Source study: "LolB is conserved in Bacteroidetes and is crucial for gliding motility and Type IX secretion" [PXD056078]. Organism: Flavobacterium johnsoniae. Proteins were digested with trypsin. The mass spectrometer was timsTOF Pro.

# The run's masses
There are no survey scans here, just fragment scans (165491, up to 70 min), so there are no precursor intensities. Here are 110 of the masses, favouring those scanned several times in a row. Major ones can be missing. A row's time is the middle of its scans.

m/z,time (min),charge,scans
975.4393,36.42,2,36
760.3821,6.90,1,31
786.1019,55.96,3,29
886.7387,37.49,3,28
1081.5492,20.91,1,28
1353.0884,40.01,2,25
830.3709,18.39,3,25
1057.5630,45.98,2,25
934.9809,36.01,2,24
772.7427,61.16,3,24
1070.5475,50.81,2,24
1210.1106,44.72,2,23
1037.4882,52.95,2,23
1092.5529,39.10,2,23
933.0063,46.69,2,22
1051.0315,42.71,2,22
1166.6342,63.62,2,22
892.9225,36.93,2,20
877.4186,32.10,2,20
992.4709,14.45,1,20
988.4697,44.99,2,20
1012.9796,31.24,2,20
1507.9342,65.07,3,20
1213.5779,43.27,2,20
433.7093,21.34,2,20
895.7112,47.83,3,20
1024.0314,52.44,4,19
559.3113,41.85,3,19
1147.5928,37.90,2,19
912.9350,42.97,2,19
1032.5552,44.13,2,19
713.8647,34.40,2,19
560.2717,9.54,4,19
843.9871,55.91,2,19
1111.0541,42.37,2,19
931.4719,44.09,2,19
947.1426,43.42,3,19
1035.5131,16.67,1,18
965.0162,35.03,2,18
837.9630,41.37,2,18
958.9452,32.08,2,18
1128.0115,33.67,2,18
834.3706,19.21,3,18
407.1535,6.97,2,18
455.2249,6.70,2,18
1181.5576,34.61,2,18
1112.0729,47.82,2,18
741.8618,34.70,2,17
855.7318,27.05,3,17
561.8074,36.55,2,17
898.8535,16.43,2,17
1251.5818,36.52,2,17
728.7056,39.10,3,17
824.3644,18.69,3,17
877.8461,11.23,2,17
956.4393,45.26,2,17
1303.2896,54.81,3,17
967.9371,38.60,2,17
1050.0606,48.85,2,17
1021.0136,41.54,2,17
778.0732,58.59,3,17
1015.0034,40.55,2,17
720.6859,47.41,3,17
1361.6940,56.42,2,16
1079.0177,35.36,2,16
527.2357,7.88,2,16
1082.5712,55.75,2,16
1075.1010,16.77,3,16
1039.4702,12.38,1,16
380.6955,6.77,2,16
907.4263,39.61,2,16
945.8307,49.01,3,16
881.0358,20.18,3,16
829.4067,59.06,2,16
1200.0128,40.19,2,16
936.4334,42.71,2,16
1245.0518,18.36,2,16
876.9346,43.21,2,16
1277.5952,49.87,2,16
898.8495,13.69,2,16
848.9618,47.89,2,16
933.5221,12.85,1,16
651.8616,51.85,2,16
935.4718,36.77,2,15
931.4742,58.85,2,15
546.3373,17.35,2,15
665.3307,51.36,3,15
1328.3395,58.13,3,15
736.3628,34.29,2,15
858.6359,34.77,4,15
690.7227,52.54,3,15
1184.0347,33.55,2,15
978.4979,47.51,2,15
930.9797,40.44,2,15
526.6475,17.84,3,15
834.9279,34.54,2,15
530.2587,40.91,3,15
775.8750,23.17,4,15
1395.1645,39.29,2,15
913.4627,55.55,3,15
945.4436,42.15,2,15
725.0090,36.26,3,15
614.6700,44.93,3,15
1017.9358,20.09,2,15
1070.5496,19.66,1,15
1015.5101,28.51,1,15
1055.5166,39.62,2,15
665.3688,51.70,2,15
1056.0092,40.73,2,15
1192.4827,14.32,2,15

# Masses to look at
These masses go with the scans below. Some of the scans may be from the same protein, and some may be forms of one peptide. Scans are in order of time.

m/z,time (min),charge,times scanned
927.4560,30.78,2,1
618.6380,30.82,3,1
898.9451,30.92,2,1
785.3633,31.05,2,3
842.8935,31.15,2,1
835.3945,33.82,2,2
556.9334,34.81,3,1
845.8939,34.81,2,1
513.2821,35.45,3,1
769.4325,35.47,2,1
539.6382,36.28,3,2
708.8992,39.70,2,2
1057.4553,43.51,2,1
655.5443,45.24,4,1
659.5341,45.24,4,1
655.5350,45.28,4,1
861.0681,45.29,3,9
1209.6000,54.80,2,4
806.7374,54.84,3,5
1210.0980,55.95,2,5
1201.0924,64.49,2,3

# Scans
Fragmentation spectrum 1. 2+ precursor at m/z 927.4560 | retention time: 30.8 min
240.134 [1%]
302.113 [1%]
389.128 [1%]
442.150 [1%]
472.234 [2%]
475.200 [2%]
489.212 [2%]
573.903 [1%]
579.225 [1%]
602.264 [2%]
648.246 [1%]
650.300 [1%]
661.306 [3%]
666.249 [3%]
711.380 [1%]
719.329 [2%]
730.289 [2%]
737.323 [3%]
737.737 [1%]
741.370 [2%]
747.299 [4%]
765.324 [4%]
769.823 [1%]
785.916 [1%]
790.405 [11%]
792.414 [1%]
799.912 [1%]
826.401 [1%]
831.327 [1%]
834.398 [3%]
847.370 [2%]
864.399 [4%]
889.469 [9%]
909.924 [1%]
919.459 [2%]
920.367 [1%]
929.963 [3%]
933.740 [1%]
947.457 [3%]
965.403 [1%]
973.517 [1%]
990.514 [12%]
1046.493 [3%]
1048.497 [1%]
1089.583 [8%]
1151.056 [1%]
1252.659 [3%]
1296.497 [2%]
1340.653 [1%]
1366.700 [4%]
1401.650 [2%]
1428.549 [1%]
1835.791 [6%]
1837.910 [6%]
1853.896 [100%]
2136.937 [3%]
Identified fragments:
| m/z | ion |
|---|---|
| 790.405 | y7 |
| 889.469 | y8 |
| 990.514 | y9 |
| 1089.583 | y10 |
| 1252.659 | y11 |
| 1366.700 | y12 |
| 741.370 | y13²⁺ |
| 834.398 | y14²⁺ |
| 602.264 | b5 |
| 765.324 | b6 |
| 864.399 | b7 |
| 747.299 | b6-H2O |
| 847.370 | b7-NH3 |
| 1046.493 | b9-H2O |
| 737.323 | a6 |
| 1853.896 | precursor |
| 579.225 | internal WDNY |
Peptide candidates: {"VSWDNYVTVSNADAK(+57.02)K": "likely"}

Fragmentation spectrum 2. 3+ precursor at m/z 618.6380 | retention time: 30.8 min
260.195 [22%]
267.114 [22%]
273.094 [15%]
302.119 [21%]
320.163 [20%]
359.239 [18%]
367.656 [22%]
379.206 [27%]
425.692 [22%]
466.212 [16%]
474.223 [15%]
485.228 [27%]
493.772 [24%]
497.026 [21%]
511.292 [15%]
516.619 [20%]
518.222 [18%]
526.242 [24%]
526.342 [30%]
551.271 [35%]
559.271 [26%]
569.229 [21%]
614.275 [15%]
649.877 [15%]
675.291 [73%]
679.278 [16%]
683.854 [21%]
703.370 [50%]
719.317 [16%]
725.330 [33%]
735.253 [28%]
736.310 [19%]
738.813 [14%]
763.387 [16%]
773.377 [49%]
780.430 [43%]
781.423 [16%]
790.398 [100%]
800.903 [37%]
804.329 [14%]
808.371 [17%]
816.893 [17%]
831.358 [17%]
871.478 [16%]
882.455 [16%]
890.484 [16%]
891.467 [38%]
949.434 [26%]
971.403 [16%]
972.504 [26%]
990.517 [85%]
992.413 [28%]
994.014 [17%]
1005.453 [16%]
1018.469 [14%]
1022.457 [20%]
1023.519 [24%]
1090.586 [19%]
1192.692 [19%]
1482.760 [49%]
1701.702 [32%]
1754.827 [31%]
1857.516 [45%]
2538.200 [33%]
Identified fragments:
| m/z | ion |
|---|---|
| 703.370 | y6 |
| 790.398 | y7 |
| 990.517 | y9 |
| 683.854 | y12²⁺ |
| 1754.827 | y15 |
| 773.377 | y7-NH3 |
| 972.504 | y9-H2O |
Peptide candidates: {"VSWDNYVTVSNADAK(+57.02)K": "long shot"}

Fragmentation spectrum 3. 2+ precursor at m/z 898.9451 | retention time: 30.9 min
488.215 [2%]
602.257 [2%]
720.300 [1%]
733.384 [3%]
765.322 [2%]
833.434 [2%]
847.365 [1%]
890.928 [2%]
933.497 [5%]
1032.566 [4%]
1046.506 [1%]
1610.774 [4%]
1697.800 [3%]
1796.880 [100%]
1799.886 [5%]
Identified fragments:
| m/z | ion |
|---|---|
| 733.384 | y7 |
| 933.497 | y9 |
| 1032.566 | y10 |
| 1610.774 | y14 |
| 1697.800 | y15 |
| 488.215 | b4 |
| 602.257 | b5 |
| 765.322 | b6 |
| 847.365 | b7-NH3 |
| 1046.506 | b9-H2O |
| 1796.880 | precursor |
Peptide candidates: {"VSWDNYVTVSNADAKK": "very likely"}

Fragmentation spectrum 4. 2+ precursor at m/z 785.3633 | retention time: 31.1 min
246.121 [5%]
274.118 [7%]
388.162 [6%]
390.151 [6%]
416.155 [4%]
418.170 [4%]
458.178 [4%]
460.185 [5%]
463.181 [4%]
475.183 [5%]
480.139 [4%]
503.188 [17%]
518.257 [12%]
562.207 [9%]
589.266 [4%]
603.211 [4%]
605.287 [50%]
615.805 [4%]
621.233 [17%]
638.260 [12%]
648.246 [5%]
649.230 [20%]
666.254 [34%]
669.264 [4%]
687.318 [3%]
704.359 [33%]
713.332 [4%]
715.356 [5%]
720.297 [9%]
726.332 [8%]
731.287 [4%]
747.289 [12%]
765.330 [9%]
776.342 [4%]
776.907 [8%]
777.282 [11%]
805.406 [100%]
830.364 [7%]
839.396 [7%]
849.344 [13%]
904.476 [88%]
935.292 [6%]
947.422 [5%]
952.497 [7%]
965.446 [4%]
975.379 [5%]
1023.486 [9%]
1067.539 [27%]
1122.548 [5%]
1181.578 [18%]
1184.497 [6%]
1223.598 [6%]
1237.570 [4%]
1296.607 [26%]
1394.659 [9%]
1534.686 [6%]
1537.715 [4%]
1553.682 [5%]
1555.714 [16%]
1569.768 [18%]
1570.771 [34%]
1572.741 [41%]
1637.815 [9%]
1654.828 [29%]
Identified fragments:
| m/z | ion |
|---|---|
| 518.257 | y5 |
| 605.287 | y6 |
| 704.359 | y7 |
| 805.406 | y8 |
| 904.476 | y9 |
| 1067.539 | y10 |
| 1181.578 | y11 |
| 1296.607 | y12 |
| 274.118 | b2 |
| 503.188 | b4 |
| 666.254 | b5 |
| 765.330 | b6 |
| 965.446 | b8 |
| 648.246 | b5-H2O |
| 649.230 | b5-NH3 |
| 849.344 | b7-NH3 |
| 947.422 | b8-H2O |
| 246.121 | a2 |
| 638.260 | a5 |
| 416.155 | internal WDN |
Peptide candidates: {"SWDNYVTVSNADAK": "near certain"}

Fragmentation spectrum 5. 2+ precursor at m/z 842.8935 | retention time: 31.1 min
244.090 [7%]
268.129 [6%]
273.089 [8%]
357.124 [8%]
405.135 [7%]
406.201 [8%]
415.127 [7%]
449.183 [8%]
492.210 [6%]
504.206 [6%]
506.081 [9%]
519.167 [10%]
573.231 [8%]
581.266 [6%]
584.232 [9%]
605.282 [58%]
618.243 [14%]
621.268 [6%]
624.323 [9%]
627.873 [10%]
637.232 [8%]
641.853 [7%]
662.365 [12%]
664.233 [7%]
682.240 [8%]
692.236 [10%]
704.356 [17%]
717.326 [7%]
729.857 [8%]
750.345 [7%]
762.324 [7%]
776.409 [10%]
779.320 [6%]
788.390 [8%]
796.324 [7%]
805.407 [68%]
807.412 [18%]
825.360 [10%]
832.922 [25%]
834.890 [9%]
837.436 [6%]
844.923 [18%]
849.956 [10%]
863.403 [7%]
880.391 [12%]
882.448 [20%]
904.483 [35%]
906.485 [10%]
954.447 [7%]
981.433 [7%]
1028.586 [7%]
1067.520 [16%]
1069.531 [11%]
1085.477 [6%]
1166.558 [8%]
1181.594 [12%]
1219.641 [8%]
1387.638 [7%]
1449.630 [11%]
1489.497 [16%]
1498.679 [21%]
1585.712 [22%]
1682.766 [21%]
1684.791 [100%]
Against scan 4, this peptide measures about 115.06 Da heavier. Shared peaks include that scan's y6, y7, y8, y9, y10 and y11. Shifted by that mass: that scan's b4 to 618.243 (b5 here), b6 to 880.391 (b7 here).
Identified fragments:
| m/z | ion |
|---|---|
| 605.282 | y6 |
| 704.356 | y7 |
| 805.407 | y8 |
| 904.483 | y9 |
| 1067.520 | y10 |
| 1181.594 | y11 |
| 1498.679 | y13 |
| 1585.712 | y14 |
| 504.206 | b4 |
| 618.243 | b5 |
| 880.391 | b7 |
| 981.433 | b8 |
| 788.390 | y8-NH3 |
| 1449.630 | b13-H2O |
| 492.210 | internal DNYV |
Peptide candidates: {"VSW(+15.99)DNYVTVSNADAK": "likely"}

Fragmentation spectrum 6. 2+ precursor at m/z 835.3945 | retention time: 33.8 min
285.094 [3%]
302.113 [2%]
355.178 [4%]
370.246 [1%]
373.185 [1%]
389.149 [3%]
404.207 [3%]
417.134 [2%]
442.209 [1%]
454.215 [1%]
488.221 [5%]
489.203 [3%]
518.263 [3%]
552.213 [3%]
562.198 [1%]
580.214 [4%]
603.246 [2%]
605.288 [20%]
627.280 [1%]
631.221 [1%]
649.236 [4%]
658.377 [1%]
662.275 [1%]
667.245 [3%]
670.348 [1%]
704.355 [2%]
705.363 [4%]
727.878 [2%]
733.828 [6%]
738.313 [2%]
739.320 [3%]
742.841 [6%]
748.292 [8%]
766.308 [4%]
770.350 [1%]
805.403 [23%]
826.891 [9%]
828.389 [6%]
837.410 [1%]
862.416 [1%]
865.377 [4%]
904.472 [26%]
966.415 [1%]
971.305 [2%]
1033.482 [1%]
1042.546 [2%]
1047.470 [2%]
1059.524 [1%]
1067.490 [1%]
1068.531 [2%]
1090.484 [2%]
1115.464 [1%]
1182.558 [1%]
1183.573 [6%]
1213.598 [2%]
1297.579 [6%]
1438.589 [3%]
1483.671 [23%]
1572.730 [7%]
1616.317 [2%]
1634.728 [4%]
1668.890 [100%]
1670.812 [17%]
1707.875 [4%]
Relative to scan 4, the neutral mass is about 100.06 Da heavier. The peaks in common include scan 4's y5, y6, y7, y8 and y9. Moved by the same mass: scan 4's b4 to 603.246 (b5 here), b5 to 766.308 (b6 here), b6 to 865.377 (b7 here).
Identified fragments:
| m/z | ion |
|---|---|
| 404.207 | y4 |
| 518.263 | y5 |
| 605.288 | y6 |
| 704.355 | y7 |
| 805.403 | y8 |
| 904.472 | y9 |
| 1182.558 | y11 |
| 1297.579 | y12 |
| 1483.671 | y13 |
| 373.185 | b3 |
| 488.221 | b4 |
| 603.246 | b5 |
| 766.308 | b6 |
| 865.377 | b7 |
| 966.415 | b8 |
| 733.828 | y13-NH3²⁺ |
| 355.178 | b3-H2O |
| 748.292 | b6-H2O |
| 1047.470 | b9-H2O |
| 738.313 | a6 |
| 826.891 | precursor-NH3²⁺ |
| 302.113 | internal WD |
Peptide candidates: {"VSWDN(+0.98)YVTVSNADAK": "very likely"}

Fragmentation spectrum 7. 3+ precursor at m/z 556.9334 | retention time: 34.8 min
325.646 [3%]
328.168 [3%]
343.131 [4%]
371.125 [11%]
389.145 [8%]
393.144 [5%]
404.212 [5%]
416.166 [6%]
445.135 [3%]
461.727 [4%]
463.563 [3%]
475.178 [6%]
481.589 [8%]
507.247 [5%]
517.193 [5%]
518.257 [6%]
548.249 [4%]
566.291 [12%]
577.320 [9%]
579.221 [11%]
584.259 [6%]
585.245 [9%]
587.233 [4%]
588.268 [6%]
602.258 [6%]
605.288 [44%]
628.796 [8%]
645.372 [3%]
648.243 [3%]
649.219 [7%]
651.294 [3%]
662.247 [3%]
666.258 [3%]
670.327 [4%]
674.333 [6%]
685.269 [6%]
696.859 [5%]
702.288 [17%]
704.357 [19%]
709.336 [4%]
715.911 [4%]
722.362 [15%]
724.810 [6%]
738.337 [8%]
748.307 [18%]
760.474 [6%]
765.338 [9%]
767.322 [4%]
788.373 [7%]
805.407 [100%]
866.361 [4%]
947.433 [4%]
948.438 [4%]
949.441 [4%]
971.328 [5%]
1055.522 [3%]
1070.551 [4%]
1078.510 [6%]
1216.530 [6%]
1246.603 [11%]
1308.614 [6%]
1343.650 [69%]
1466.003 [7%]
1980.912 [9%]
Compared with scan 6, this peptide measures about 1.00 Da lighter. Shared peaks include that scan's y4, y5, y6, y7 and y8. Moved by the same mass: scan 6's b5 to 602.258.
Identified fragments:
| m/z | ion |
|---|---|
| 404.212 | y4 |
| 518.257 | y5 |
| 605.288 | y6 |
| 704.357 | y7 |
| 805.407 | y8 |
| 602.258 | b5 |
| 588.268 | y6-NH3 |
| 788.373 | y8-NH3 |
| 947.433 | b8-H2O |
| 389.145 | internal SWD |
| 579.221 | internal WDNY |
| 948.438 | b8-H2O M+1 |
| 949.441 | b8-H2O M+2 |
Peptide candidates: {"VSWDNYVTVSNADAK": "very likely"}

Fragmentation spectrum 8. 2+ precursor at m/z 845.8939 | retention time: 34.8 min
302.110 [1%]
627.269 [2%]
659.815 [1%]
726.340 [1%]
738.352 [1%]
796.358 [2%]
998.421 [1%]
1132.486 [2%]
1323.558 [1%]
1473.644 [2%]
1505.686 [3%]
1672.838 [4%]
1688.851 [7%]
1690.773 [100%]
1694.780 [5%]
Identified fragments:
| m/z | ion |
|---|---|
| 627.269 | y6 |
| 726.340 | y7 |
| 796.358 | y14²⁺ |
| 1473.644 | b13 |
| 1690.773 | precursor |
Peptide candidates: {"VSWDNYVTVSNADAK, carrying a sodium ion in place of a proton (+21.982 Da) at an undetermined site": "toss-up"}

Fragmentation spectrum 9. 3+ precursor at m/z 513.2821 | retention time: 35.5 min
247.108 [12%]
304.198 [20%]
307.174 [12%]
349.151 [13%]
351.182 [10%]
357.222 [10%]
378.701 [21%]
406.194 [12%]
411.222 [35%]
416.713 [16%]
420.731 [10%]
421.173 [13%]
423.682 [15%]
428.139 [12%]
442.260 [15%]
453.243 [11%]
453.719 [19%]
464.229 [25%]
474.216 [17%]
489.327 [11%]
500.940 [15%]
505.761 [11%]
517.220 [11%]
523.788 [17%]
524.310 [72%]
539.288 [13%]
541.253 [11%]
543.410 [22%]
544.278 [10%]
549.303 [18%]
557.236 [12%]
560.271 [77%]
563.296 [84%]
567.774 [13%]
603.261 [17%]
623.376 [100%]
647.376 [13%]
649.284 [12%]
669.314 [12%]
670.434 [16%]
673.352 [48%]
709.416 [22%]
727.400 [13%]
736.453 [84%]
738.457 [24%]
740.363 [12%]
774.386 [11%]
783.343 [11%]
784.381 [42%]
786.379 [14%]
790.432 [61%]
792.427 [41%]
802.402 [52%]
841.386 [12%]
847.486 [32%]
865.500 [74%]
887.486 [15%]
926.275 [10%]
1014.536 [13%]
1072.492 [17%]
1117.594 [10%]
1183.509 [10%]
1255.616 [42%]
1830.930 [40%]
Identified fragments:
| m/z | ion |
|---|---|
| 411.222 | y3 |
| 524.310 | y4 |
| 623.376 | y5 |
| 736.453 | y6 |
| 865.500 | y7 |
| 560.271 | b6 |
| 673.352 | b7 |
| 802.402 | b8 |
| 1014.536 | b10 |
| 847.486 | y7-H2O |
| 784.381 | b8-H2O |
Peptide candidates: {"AKSSGELELVLYTK": "very likely"}

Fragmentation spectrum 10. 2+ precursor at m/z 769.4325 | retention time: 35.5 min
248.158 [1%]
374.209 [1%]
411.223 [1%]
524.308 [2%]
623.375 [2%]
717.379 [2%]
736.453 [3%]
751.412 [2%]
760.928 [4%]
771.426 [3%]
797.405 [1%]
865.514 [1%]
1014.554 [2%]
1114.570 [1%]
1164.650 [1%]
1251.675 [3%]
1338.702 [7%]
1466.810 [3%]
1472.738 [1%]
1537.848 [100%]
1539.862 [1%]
The same neutral mass as scan 9, in a different charge state and at about the same time. The peaks in common include scan 9's b10, y3, y4, y5, y6 and y7.
Identified fragments:
| m/z | ion |
|---|---|
| 248.158 | y2 |
| 411.223 | y3 |
| 524.308 | y4 |
| 623.375 | y5 |
| 736.453 | y6 |
| 865.514 | y7 |
| 1164.650 | y10 |
| 1251.675 | y11 |
| 1338.702 | y12 |
| 1466.810 | y13 |
| 374.209 | b4 |
| 1014.554 | b10 |
| 760.928 | precursor-NH3²⁺ |
| 1537.848 | precursor |
Peptide candidates: {"AKSSGELELVLYTK": "near certain"}

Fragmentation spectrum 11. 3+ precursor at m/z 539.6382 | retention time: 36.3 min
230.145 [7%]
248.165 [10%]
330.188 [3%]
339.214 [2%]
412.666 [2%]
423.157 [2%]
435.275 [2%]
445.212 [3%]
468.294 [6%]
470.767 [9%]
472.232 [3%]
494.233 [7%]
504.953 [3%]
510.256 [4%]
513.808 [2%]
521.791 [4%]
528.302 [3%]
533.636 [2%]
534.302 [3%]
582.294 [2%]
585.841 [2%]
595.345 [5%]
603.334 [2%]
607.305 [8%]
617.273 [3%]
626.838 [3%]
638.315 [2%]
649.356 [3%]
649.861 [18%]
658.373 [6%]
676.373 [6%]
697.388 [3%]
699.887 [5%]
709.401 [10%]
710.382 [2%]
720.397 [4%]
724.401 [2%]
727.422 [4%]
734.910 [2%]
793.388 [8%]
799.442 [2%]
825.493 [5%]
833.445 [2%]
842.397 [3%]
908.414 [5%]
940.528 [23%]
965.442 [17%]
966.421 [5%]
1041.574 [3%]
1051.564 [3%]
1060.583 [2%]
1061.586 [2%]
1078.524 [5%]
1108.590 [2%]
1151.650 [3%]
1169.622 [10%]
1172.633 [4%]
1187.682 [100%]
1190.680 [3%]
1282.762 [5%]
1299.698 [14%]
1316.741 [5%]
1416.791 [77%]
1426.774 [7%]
Identified fragments:
| m/z | ion |
|---|---|
| 248.165 | y2 |
| 510.256 | y4 |
| 720.397 | y6 |
| 1187.682 | y10 |
| 658.373 | y11²⁺ |
| 1416.791 | y12 |
| 585.841 | y10-NH3²⁺ |
| 649.861 | y11-NH3²⁺ |
| 699.887 | y12-H2O²⁺ |
| 724.401 | b7-NH3 |
| 676.373 | b12-H2O²⁺ |
| 533.636 | precursor-H2O³⁺ |
| 468.294 | internal PTIR |
Peptide candidates: {"SLTQPTIRPIFDTK": "likely"}

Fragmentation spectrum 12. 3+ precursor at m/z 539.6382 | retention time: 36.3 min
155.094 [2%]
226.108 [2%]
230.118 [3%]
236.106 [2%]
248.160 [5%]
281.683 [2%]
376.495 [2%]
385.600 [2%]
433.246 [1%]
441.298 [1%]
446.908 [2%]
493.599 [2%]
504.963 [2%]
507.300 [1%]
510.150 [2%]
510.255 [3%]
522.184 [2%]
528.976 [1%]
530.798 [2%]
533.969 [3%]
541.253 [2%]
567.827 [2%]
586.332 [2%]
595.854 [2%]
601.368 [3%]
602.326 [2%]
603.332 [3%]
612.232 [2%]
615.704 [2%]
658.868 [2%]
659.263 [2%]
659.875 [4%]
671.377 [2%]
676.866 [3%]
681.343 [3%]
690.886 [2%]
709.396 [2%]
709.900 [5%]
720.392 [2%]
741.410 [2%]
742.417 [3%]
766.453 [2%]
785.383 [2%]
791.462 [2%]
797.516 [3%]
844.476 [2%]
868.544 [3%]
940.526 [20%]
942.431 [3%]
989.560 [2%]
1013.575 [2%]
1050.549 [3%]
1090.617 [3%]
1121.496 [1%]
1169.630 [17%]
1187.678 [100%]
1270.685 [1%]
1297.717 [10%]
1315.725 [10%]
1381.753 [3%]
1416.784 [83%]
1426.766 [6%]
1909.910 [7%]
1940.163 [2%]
Identified fragments:
| m/z | ion |
|---|---|
| 248.160 | y2 |
| 510.255 | y4 |
| 720.392 | y6 |
| 1090.617 | y9 |
| 1187.678 | y10 |
| 1315.725 | y11 |
| 1416.784 | y12 |
| 741.410 | b7 |
| 1297.717 | y11-H2O |
| 676.866 | b12-NH3²⁺ |
Peptide candidates: {"SLTQPTIRPIFDTK": "near certain"}

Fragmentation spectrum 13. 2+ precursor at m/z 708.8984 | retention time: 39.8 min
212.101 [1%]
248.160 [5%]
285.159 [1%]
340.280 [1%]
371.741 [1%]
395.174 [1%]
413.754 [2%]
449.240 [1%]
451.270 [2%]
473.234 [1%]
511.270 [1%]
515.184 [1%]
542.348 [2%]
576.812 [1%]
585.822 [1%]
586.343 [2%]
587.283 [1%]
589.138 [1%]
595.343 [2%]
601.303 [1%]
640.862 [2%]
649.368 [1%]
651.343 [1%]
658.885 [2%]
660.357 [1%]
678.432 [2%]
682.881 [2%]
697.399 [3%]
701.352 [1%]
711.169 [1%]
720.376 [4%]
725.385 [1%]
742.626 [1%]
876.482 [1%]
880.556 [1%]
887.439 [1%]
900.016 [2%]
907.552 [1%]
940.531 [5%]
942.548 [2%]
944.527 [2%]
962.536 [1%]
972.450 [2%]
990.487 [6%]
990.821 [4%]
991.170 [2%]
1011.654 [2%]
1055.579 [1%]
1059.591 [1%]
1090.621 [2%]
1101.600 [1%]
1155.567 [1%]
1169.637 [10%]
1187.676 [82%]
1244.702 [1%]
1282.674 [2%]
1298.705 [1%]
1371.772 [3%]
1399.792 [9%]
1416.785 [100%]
Relative to scan 12, the neutral mass is about 200.11 Da lighter. Recurring here: that scan's y2, y9 and y10.
Identified fragments:
| m/z | ion |
|---|---|
| 248.160 | y2 |
| 876.482 | y7 |
| 1090.621 | y9 |
| 1187.676 | y10 |
| 697.399 | b6 |
| 1169.637 | b10 |
| 585.822 | y10-NH3²⁺ |
| 1298.705 | y11-NH3 |
| 649.368 | y11-H2O²⁺ |
| 212.101 | b2-H2O |
| 576.812 | b10-NH3²⁺ |
| 1416.785 | precursor |
| 678.432 | internal PTIRPI |
Peptide candidates: {"TQPTIRPIFDTK": "near certain"}

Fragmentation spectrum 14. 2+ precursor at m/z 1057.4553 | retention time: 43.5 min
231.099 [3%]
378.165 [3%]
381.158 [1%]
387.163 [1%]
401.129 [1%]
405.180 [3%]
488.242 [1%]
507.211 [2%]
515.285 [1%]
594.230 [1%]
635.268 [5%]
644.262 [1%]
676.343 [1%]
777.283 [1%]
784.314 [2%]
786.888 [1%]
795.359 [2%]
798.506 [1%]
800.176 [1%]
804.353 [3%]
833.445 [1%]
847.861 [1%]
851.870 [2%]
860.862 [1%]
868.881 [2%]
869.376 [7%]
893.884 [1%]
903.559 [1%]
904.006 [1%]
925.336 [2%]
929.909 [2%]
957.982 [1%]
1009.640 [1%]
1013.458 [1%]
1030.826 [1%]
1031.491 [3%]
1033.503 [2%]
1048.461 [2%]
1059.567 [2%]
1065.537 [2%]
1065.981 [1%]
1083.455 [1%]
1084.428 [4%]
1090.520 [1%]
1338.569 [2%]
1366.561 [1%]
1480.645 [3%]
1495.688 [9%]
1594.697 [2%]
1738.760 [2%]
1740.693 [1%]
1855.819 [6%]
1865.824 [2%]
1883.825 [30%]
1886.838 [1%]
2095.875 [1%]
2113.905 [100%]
Identified fragments:
| m/z | ion |
|---|---|
| 231.099 | y2 |
| 378.165 | y3 |
| 507.211 | y4 |
| 635.268 | y5 |
| 1031.491 | y8 |
| 784.314 | b8 |
| 1366.561 | b13 |
| 804.353 | b15²⁺ |
| 868.881 | b16²⁺ |
| 1883.825 | b17 |
| 795.359 | b15-H2O²⁺ |
| 1865.824 | b17-H2O |
| 1338.569 | a13 |
| 1855.819 | a17 |
| 1048.461 | precursor-H2O²⁺ |
| 2113.905 | precursor |
| 405.180 | internal QEF |
Peptide candidates: {"TGMGDGQHANNPWLQEFPD": "very likely"}

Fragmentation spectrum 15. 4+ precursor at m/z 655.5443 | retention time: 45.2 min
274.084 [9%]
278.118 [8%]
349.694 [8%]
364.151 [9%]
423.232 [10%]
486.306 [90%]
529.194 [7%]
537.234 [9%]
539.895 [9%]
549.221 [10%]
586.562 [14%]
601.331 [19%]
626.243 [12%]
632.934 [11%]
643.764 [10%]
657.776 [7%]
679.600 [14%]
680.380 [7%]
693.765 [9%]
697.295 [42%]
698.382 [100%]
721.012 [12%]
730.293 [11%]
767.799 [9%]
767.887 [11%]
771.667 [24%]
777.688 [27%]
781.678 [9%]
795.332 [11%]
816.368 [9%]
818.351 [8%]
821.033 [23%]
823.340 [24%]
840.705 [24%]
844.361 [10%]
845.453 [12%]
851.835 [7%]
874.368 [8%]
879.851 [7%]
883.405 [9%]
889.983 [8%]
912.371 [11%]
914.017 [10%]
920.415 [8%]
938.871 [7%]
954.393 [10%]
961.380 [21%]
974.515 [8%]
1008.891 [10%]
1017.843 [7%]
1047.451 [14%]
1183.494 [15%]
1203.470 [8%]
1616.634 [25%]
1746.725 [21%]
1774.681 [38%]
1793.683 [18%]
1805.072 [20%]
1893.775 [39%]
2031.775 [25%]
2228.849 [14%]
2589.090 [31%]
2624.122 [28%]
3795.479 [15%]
Identified fragments:
| m/z | ion |
|---|---|
| 486.306 | y4 |
| 601.331 | y5 |
| 698.382 | y6 |
| 349.694 | y6²⁺ |
| 845.453 | y7 |
| 423.232 | y7²⁺ |
| 821.033 | y21³⁺ |
| 823.340 | b15²⁺ |
| 1774.681 | b16 |
| 961.380 | b17²⁺ |
| 680.380 | y6-H2O |
| 693.765 | b13-H2O²⁺ |
Peptide candidates: {"TGMGDGQHANNPWLQEFPDPITR with a potassium ion in place of a proton (+37.956 Da) (unlocalised)": "toss-up"}

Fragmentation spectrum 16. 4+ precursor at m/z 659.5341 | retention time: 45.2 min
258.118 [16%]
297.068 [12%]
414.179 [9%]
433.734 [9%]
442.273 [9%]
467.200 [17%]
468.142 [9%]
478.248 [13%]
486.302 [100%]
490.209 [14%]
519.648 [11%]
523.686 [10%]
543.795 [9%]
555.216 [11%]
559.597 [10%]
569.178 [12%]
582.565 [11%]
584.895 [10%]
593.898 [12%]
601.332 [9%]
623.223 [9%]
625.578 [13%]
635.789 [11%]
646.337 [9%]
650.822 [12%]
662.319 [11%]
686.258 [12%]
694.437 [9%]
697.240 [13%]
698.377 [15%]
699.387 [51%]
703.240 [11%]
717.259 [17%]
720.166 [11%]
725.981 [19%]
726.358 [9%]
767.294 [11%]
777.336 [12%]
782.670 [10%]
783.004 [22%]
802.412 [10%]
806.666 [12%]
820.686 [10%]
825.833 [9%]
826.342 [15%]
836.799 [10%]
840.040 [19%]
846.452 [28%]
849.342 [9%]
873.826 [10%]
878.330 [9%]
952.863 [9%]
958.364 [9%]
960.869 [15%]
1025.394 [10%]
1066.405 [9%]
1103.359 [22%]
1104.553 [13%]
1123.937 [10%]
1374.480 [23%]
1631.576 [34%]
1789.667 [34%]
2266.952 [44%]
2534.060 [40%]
Identified fragments:
| m/z | ion |
|---|---|
| 486.302 | y4 |
| 601.332 | y5 |
| 698.377 | y6 |
| 777.336 | y20³⁺ |
| 826.342 | y21³⁺ |
| 2534.060 | y22 |
| 569.178 | b11²⁺ |
| 767.294 | b14²⁺ |
| 1123.937 | b20²⁺ |
| 960.869 | b17-NH3²⁺ |
| 1066.405 | b19-H2O²⁺ |
Peptide candidates: {"TGM(+15.99)GDGQHANNPWLQEFPDPITR plus a calcium ion in place of two protons (+37.947 Da), site not determined": "long shot", "TGMGDGQH(+15.99)ANNPWLQEFPDPITR plus a calcium ion in place of two protons (+37.947 Da), site not determined": "long shot", "TGMGDGQHANNPW(+15.99)LQEFPDPITR and a calcium ion in place of two protons (+37.947 Da), position not fixed by the fragments": "long shot"}
The peaks do not settle the modification site.

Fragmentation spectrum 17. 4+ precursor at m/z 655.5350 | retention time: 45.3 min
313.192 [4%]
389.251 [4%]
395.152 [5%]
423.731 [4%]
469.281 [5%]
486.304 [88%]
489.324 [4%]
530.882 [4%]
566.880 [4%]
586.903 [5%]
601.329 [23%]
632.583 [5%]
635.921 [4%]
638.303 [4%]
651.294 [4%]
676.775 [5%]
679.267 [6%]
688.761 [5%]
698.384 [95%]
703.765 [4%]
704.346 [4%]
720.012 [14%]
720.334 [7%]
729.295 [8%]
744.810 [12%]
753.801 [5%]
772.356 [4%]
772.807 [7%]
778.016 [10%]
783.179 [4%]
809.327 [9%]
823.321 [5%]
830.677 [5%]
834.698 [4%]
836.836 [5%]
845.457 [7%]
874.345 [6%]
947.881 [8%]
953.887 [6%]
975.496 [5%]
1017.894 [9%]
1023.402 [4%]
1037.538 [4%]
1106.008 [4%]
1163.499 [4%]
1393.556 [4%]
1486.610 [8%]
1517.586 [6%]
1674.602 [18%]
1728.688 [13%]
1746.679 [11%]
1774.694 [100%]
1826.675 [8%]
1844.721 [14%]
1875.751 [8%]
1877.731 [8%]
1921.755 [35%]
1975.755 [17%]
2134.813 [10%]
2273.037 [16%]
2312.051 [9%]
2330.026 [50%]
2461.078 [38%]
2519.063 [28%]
Identified fragments:
| m/z | ion |
|---|---|
| 389.251 | y3 |
| 486.304 | y4 |
| 601.329 | y5 |
| 698.384 | y6 |
| 845.457 | y7 |
| 2273.037 | y19 |
| 2330.026 | y20 |
| 2461.078 | y21 |
| 1517.586 | b14 |
| 823.321 | b15²⁺ |
| 1774.694 | b16 |
| 1921.755 | b17 |
| 469.281 | y4-NH3 |
| 2312.051 | y20-H2O |
| 1163.499 | b21-H2O²⁺ |
| 651.294 | precursor-NH3⁴⁺ |
Peptide candidates: {"TGMGDGQHANNPWLQEFPDPITR, carrying a calcium ion in place of two protons (+37.947 Da) at an undetermined site": "toss-up"}

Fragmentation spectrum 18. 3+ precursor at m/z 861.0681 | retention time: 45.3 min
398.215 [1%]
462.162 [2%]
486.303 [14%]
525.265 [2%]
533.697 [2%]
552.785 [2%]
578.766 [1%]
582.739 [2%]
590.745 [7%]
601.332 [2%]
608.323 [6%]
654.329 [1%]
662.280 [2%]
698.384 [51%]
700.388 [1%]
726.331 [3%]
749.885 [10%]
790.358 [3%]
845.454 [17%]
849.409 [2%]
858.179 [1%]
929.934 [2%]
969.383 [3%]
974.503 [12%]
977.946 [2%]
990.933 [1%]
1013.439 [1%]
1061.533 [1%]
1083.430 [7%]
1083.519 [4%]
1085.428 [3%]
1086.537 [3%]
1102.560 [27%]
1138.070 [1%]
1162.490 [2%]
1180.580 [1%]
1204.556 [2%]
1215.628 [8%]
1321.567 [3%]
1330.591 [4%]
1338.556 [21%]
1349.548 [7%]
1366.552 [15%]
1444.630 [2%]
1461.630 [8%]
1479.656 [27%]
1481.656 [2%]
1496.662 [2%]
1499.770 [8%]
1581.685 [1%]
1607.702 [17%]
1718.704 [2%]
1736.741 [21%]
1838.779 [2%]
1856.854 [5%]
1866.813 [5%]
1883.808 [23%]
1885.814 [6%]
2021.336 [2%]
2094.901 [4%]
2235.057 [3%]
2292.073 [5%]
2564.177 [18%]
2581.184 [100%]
Compared with scan 14, the neutral mass is about 467.29 Da heavier. Shared peaks include scan 14's b13 and b17. Shifted by that mass: scan 14's y2 to 698.384 (y6 here), y3 to 845.454 (y7 here), y4 to 974.503 (y8 here), y5 to 1102.560 (y9 here).
Identified fragments:
| m/z | ion |
|---|---|
| 486.303 | y4 |
| 601.332 | y5 |
| 698.384 | y6 |
| 845.454 | y7 |
| 974.503 | y8 |
| 1102.560 | y9 |
| 1215.628 | y10 |
| 608.323 | y10²⁺ |
| 749.885 | y12²⁺ |
| 2235.057 | y19 |
| 2292.073 | y20 |
| 462.162 | b5 |
| 969.383 | b10 |
| 1083.430 | b11 |
| 590.745 | b12²⁺ |
| 1366.552 | b13 |
| 1479.656 | b14 |
| 1607.702 | b15 |
| 1736.741 | b16 |
| 1883.808 | b17 |
| 990.933 | b18²⁺ |
| 533.697 | b11-NH3²⁺ |
| 1162.490 | b12-H2O |
| 1349.548 | b13-NH3 |
| 1461.630 | b14-H2O |
| 1718.704 | b16-H2O |
| 1866.813 | b17-NH3 |
| 1338.556 | a13 |
| 2581.184 | precursor |
| 654.329 | internal PWLQE |
Peptide candidates: {"TGMGDGQHANNPWLQEFPDPITR": "near certain"}

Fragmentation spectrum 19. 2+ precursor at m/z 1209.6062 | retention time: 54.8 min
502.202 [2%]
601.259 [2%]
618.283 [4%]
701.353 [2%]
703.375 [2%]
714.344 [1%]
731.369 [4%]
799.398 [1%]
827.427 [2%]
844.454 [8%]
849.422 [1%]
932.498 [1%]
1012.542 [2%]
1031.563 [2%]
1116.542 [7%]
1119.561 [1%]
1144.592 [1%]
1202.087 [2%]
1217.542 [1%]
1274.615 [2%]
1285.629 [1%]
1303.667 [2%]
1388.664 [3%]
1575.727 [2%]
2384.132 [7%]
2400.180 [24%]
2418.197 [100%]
Identified fragments:
| m/z | ion |
|---|---|
| 701.353 | y5 |
| 1116.542 | y9 |
| 1274.615 | y11 |
| 1388.664 | y12 |
| 618.283 | b5 |
| 731.369 | b6 |
| 844.454 | b7 |
| 1144.592 | b10 |
| 502.202 | b4-NH3 |
| 601.259 | b5-NH3 |
| 714.344 | b6-NH3 |
| 827.427 | b7-NH3 |
| 1012.542 | b9-H2O |
| 1285.629 | b12-NH3 |
| 703.375 | a6 |
| 2418.197 | precursor |
Peptide candidates: {"QFQDVLLSVNGTPGNFYDYLK": "very likely"}

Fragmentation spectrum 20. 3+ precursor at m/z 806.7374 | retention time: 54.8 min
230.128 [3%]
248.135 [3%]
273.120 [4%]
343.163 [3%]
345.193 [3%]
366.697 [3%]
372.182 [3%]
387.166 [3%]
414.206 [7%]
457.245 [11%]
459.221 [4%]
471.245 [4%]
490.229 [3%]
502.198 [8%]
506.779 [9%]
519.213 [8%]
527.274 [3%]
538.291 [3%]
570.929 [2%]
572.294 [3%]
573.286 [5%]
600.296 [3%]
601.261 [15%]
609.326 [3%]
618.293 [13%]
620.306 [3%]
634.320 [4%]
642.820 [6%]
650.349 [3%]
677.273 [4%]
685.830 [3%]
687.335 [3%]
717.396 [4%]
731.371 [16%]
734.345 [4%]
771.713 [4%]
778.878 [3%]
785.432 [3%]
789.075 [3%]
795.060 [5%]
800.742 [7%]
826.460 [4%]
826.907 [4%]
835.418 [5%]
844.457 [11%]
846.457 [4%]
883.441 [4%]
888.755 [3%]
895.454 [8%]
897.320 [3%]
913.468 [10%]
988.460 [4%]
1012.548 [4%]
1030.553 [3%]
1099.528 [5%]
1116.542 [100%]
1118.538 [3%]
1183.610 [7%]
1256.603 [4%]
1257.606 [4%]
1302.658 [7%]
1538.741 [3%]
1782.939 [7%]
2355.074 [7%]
The same neutral mass as scan 19, at another charge and at about the same time. Recurring here: that scan's b5, b6, b7 and y9.
Identified fragments:
| m/z | ion |
|---|---|
| 538.291 | y4 |
| 1116.542 | y9 |
| 519.213 | b4 |
| 618.293 | b5 |
| 731.371 | b6 |
| 844.457 | b7 |
| 1030.553 | b9 |
| 1302.658 | b12 |
| 1099.528 | y9-NH3 |
| 600.296 | y10-H2O²⁺ |
| 1256.603 | y11-H2O |
| 685.830 | y12-H2O²⁺ |
| 778.878 | y14-H2O²⁺ |
| 835.418 | y15-H2O²⁺ |
| 1782.939 | y16-H2O |
| 387.166 | b3-NH3 |
| 502.198 | b4-NH3 |
| 601.261 | b5-NH3 |
| 826.460 | b7-H2O |
| 913.468 | b8-H2O |
| 1012.548 | b9-H2O |
| 1183.610 | b11-H2O |
| 248.135 | a2 |
| 800.742 | precursor-H2O³⁺ |
| 273.120 | internal NGT |
| 343.163 | internal QDV |
| 490.229 | internal FQDV |
| 1257.606 | y11-H2O M+1 |
Peptide candidates: {"QFQDVLLSVNGTPGNFYDYLK": "very likely"}

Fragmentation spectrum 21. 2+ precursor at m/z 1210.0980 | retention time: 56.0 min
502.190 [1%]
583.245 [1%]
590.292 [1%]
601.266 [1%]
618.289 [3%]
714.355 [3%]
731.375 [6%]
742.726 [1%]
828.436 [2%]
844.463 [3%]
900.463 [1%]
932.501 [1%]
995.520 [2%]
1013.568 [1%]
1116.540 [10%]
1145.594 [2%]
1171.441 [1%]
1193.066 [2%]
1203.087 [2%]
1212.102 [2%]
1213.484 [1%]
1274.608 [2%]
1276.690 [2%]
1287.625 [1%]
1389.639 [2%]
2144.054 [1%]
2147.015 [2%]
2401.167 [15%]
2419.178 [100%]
Against scan 19, this peptide measures about 0.98 Da heavier. Shared peaks include that scan's b5, b6, b7, y9 and y11. Shifted by that mass: scan 19's b10 to 1145.594, y12 to 1389.639.
Identified fragments:
| m/z | ion |
|---|---|
| 1116.540 | y9 |
| 1274.608 | y11 |
| 1389.639 | y12 |
| 2144.054 | y19 |
| 618.289 | b5 |
| 731.375 | b6 |
| 844.463 | b7 |
| 1145.594 | b10 |
| 502.190 | b4-NH3 |
| 601.266 | b5-NH3 |
| 714.355 | b6-NH3 |
| 590.292 | a5 |
| 2419.178 | precursor |
Peptide candidates: {"QFQDVLLSVN(+0.98)GTPGNFYDYLK": "very likely"}

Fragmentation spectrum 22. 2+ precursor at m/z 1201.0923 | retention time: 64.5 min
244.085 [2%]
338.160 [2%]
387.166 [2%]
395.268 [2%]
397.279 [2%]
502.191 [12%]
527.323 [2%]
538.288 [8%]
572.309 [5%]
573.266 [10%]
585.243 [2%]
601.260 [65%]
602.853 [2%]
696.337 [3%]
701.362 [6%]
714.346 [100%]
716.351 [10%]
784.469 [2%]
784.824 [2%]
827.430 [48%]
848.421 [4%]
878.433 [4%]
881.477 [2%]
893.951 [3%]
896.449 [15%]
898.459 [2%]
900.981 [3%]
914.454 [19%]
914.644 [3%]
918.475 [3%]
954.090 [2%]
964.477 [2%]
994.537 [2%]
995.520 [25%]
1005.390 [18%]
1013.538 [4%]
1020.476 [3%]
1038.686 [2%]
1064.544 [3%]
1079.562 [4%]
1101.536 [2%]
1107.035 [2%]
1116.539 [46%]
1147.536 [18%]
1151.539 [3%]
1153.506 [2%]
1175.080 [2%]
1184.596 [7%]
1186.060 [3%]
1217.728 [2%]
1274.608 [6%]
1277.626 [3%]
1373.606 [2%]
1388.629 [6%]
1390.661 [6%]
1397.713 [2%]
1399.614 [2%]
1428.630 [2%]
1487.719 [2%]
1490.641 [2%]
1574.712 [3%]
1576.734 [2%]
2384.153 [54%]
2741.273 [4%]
Relative to scan 20, the neutral mass is about 17.02 Da lighter. Recurring here: scan 20's y4 and y9. Moved by the same mass: that scan's b4 to 502.191, b5 to 601.260, b6 to 714.346, b7 to 827.430, b9 to 1013.538.
Identified fragments:
| m/z | ion |
|---|---|
| 538.288 | y4 |
| 848.421 | y6 |
| 1116.539 | y9 |
| 1274.608 | y11 |
| 1487.719 | y13 |
| 387.166 | b3 |
| 502.191 | b4 |
| 601.260 | b5 |
| 714.346 | b6 |
| 827.430 | b7 |
| 914.454 | b8 |
| 1013.538 | b9 |
| 1184.596 | b11 |
| 696.337 | b6-H2O |
| 896.449 | b8-H2O |
| 995.520 | b9-H2O |
| 573.266 | a5 |
Peptide candidates: {"(-17.03)-QFQDVLLSVNGTPGNFYDYLK": "near certain"}

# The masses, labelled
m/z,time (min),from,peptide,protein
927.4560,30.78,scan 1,VSWDNYVTVSNADAK(+57.02)K (uncertain),"4Fe-4S ferredoxin, iron-sulfur binding domain protein (A5FJF2), if the peptide is right"
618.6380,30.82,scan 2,VSWDNYVTVSNADAK(+57.02)K (only a guess),"4Fe-4S ferredoxin, iron-sulfur binding domain protein (A5FJF2), if the peptide is right"
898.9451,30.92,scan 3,VSWDNYVTVSNADAKK,"4Fe-4S ferredoxin, iron-sulfur binding domain protein (A5FJF2)"
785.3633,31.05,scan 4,SWDNYVTVSNADAK,"4Fe-4S ferredoxin, iron-sulfur binding domain protein (A5FJF2)"
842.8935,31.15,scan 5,VSW(+15.99)DNYVTVSNADAK (uncertain),"4Fe-4S ferredoxin, iron-sulfur binding domain protein (A5FJF2), if the peptide is right"
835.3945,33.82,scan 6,VSWDN(+0.98)YVTVSNADAK,"4Fe-4S ferredoxin, iron-sulfur binding domain protein (A5FJF2)"
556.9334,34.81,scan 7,VSWDNYVTVSNADAK,"4Fe-4S ferredoxin, iron-sulfur binding domain protein (A5FJF2)"
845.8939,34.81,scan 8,VSWDNYVTVSNADAK with a sodium ion in place of a proton (+21.982 Da) (unlocalised) (only a guess),"4Fe-4S ferredoxin, iron-sulfur binding domain protein (A5FJF2), if the peptide is right"
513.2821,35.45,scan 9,AKSSGELELVLYTK,"4Fe-4S ferredoxin, iron-sulfur binding domain protein (A5FJF2)"
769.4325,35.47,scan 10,AKSSGELELVLYTK,"4Fe-4S ferredoxin, iron-sulfur binding domain protein (A5FJF2)"
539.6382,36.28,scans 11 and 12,SLTQPTIRPIFDTK,"4Fe-4S ferredoxin, iron-sulfur binding domain protein (A5FJF2)"
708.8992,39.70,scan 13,TQPTIRPIFDTK,"4Fe-4S ferredoxin, iron-sulfur binding domain protein (A5FJF2)"
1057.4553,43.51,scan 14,TGMGDGQHANNPWLQEFPD,"4Fe-4S ferredoxin, iron-sulfur binding domain protein (A5FJF2)"
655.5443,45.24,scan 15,TGMGDGQHANNPWLQEFPDPITR with a potassium ion in place of a proton (+37.956 Da) (unlocalised) (only a guess),"4Fe-4S ferredoxin, iron-sulfur binding domain protein (A5FJF2), if the peptide is right"
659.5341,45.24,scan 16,TGM(+15.99)GDGQHANNPWLQEFPDPITR with a calcium ion in place of two protons (+37.947 Da) (unlocalised) (only a guess),"4Fe-4S ferredoxin, iron-sulfur binding domain protein (A5FJF2), if the peptide is right"
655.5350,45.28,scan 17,TGMGDGQHANNPWLQEFPDPITR + a calcium ion in place of two protons (+37.947 Da) (site open) (only a guess),"4Fe-4S ferredoxin, iron-sulfur binding domain protein (A5FJF2), if the peptide is right"
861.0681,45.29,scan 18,TGMGDGQHANNPWLQEFPDPITR,"4Fe-4S ferredoxin, iron-sulfur binding domain protein (A5FJF2)"
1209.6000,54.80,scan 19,QFQDVLLSVNGTPGNFYDYLK,"4Fe-4S ferredoxin, iron-sulfur binding domain protein (A5FJF2)"
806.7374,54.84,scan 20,QFQDVLLSVNGTPGNFYDYLK,"4Fe-4S ferredoxin, iron-sulfur binding domain protein (A5FJF2)"
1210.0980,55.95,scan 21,QFQDVLLSVN(+0.98)GTPGNFYDYLK,"4Fe-4S ferredoxin, iron-sulfur binding domain protein (A5FJF2)"
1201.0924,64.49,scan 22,(-17.03)-QFQDVLLSVNGTPGNFYDYLK,"4Fe-4S ferredoxin, iron-sulfur binding domain protein (A5FJF2)"

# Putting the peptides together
- Scans 3, 4, 6, 7, 9, 10, 12, 13, 14, 18, 19, 20, 21 and 22: 9 peptides of 4Fe-4S ferredoxin, iron-sulfur binding domain protein (Fjoh_1635, A5FJF2). These scans cover residues 469-503 and 548-600 of its 1019 residues. Scans 1, 2, 5, 8, 11, 15, 16 and 17 may belong here too.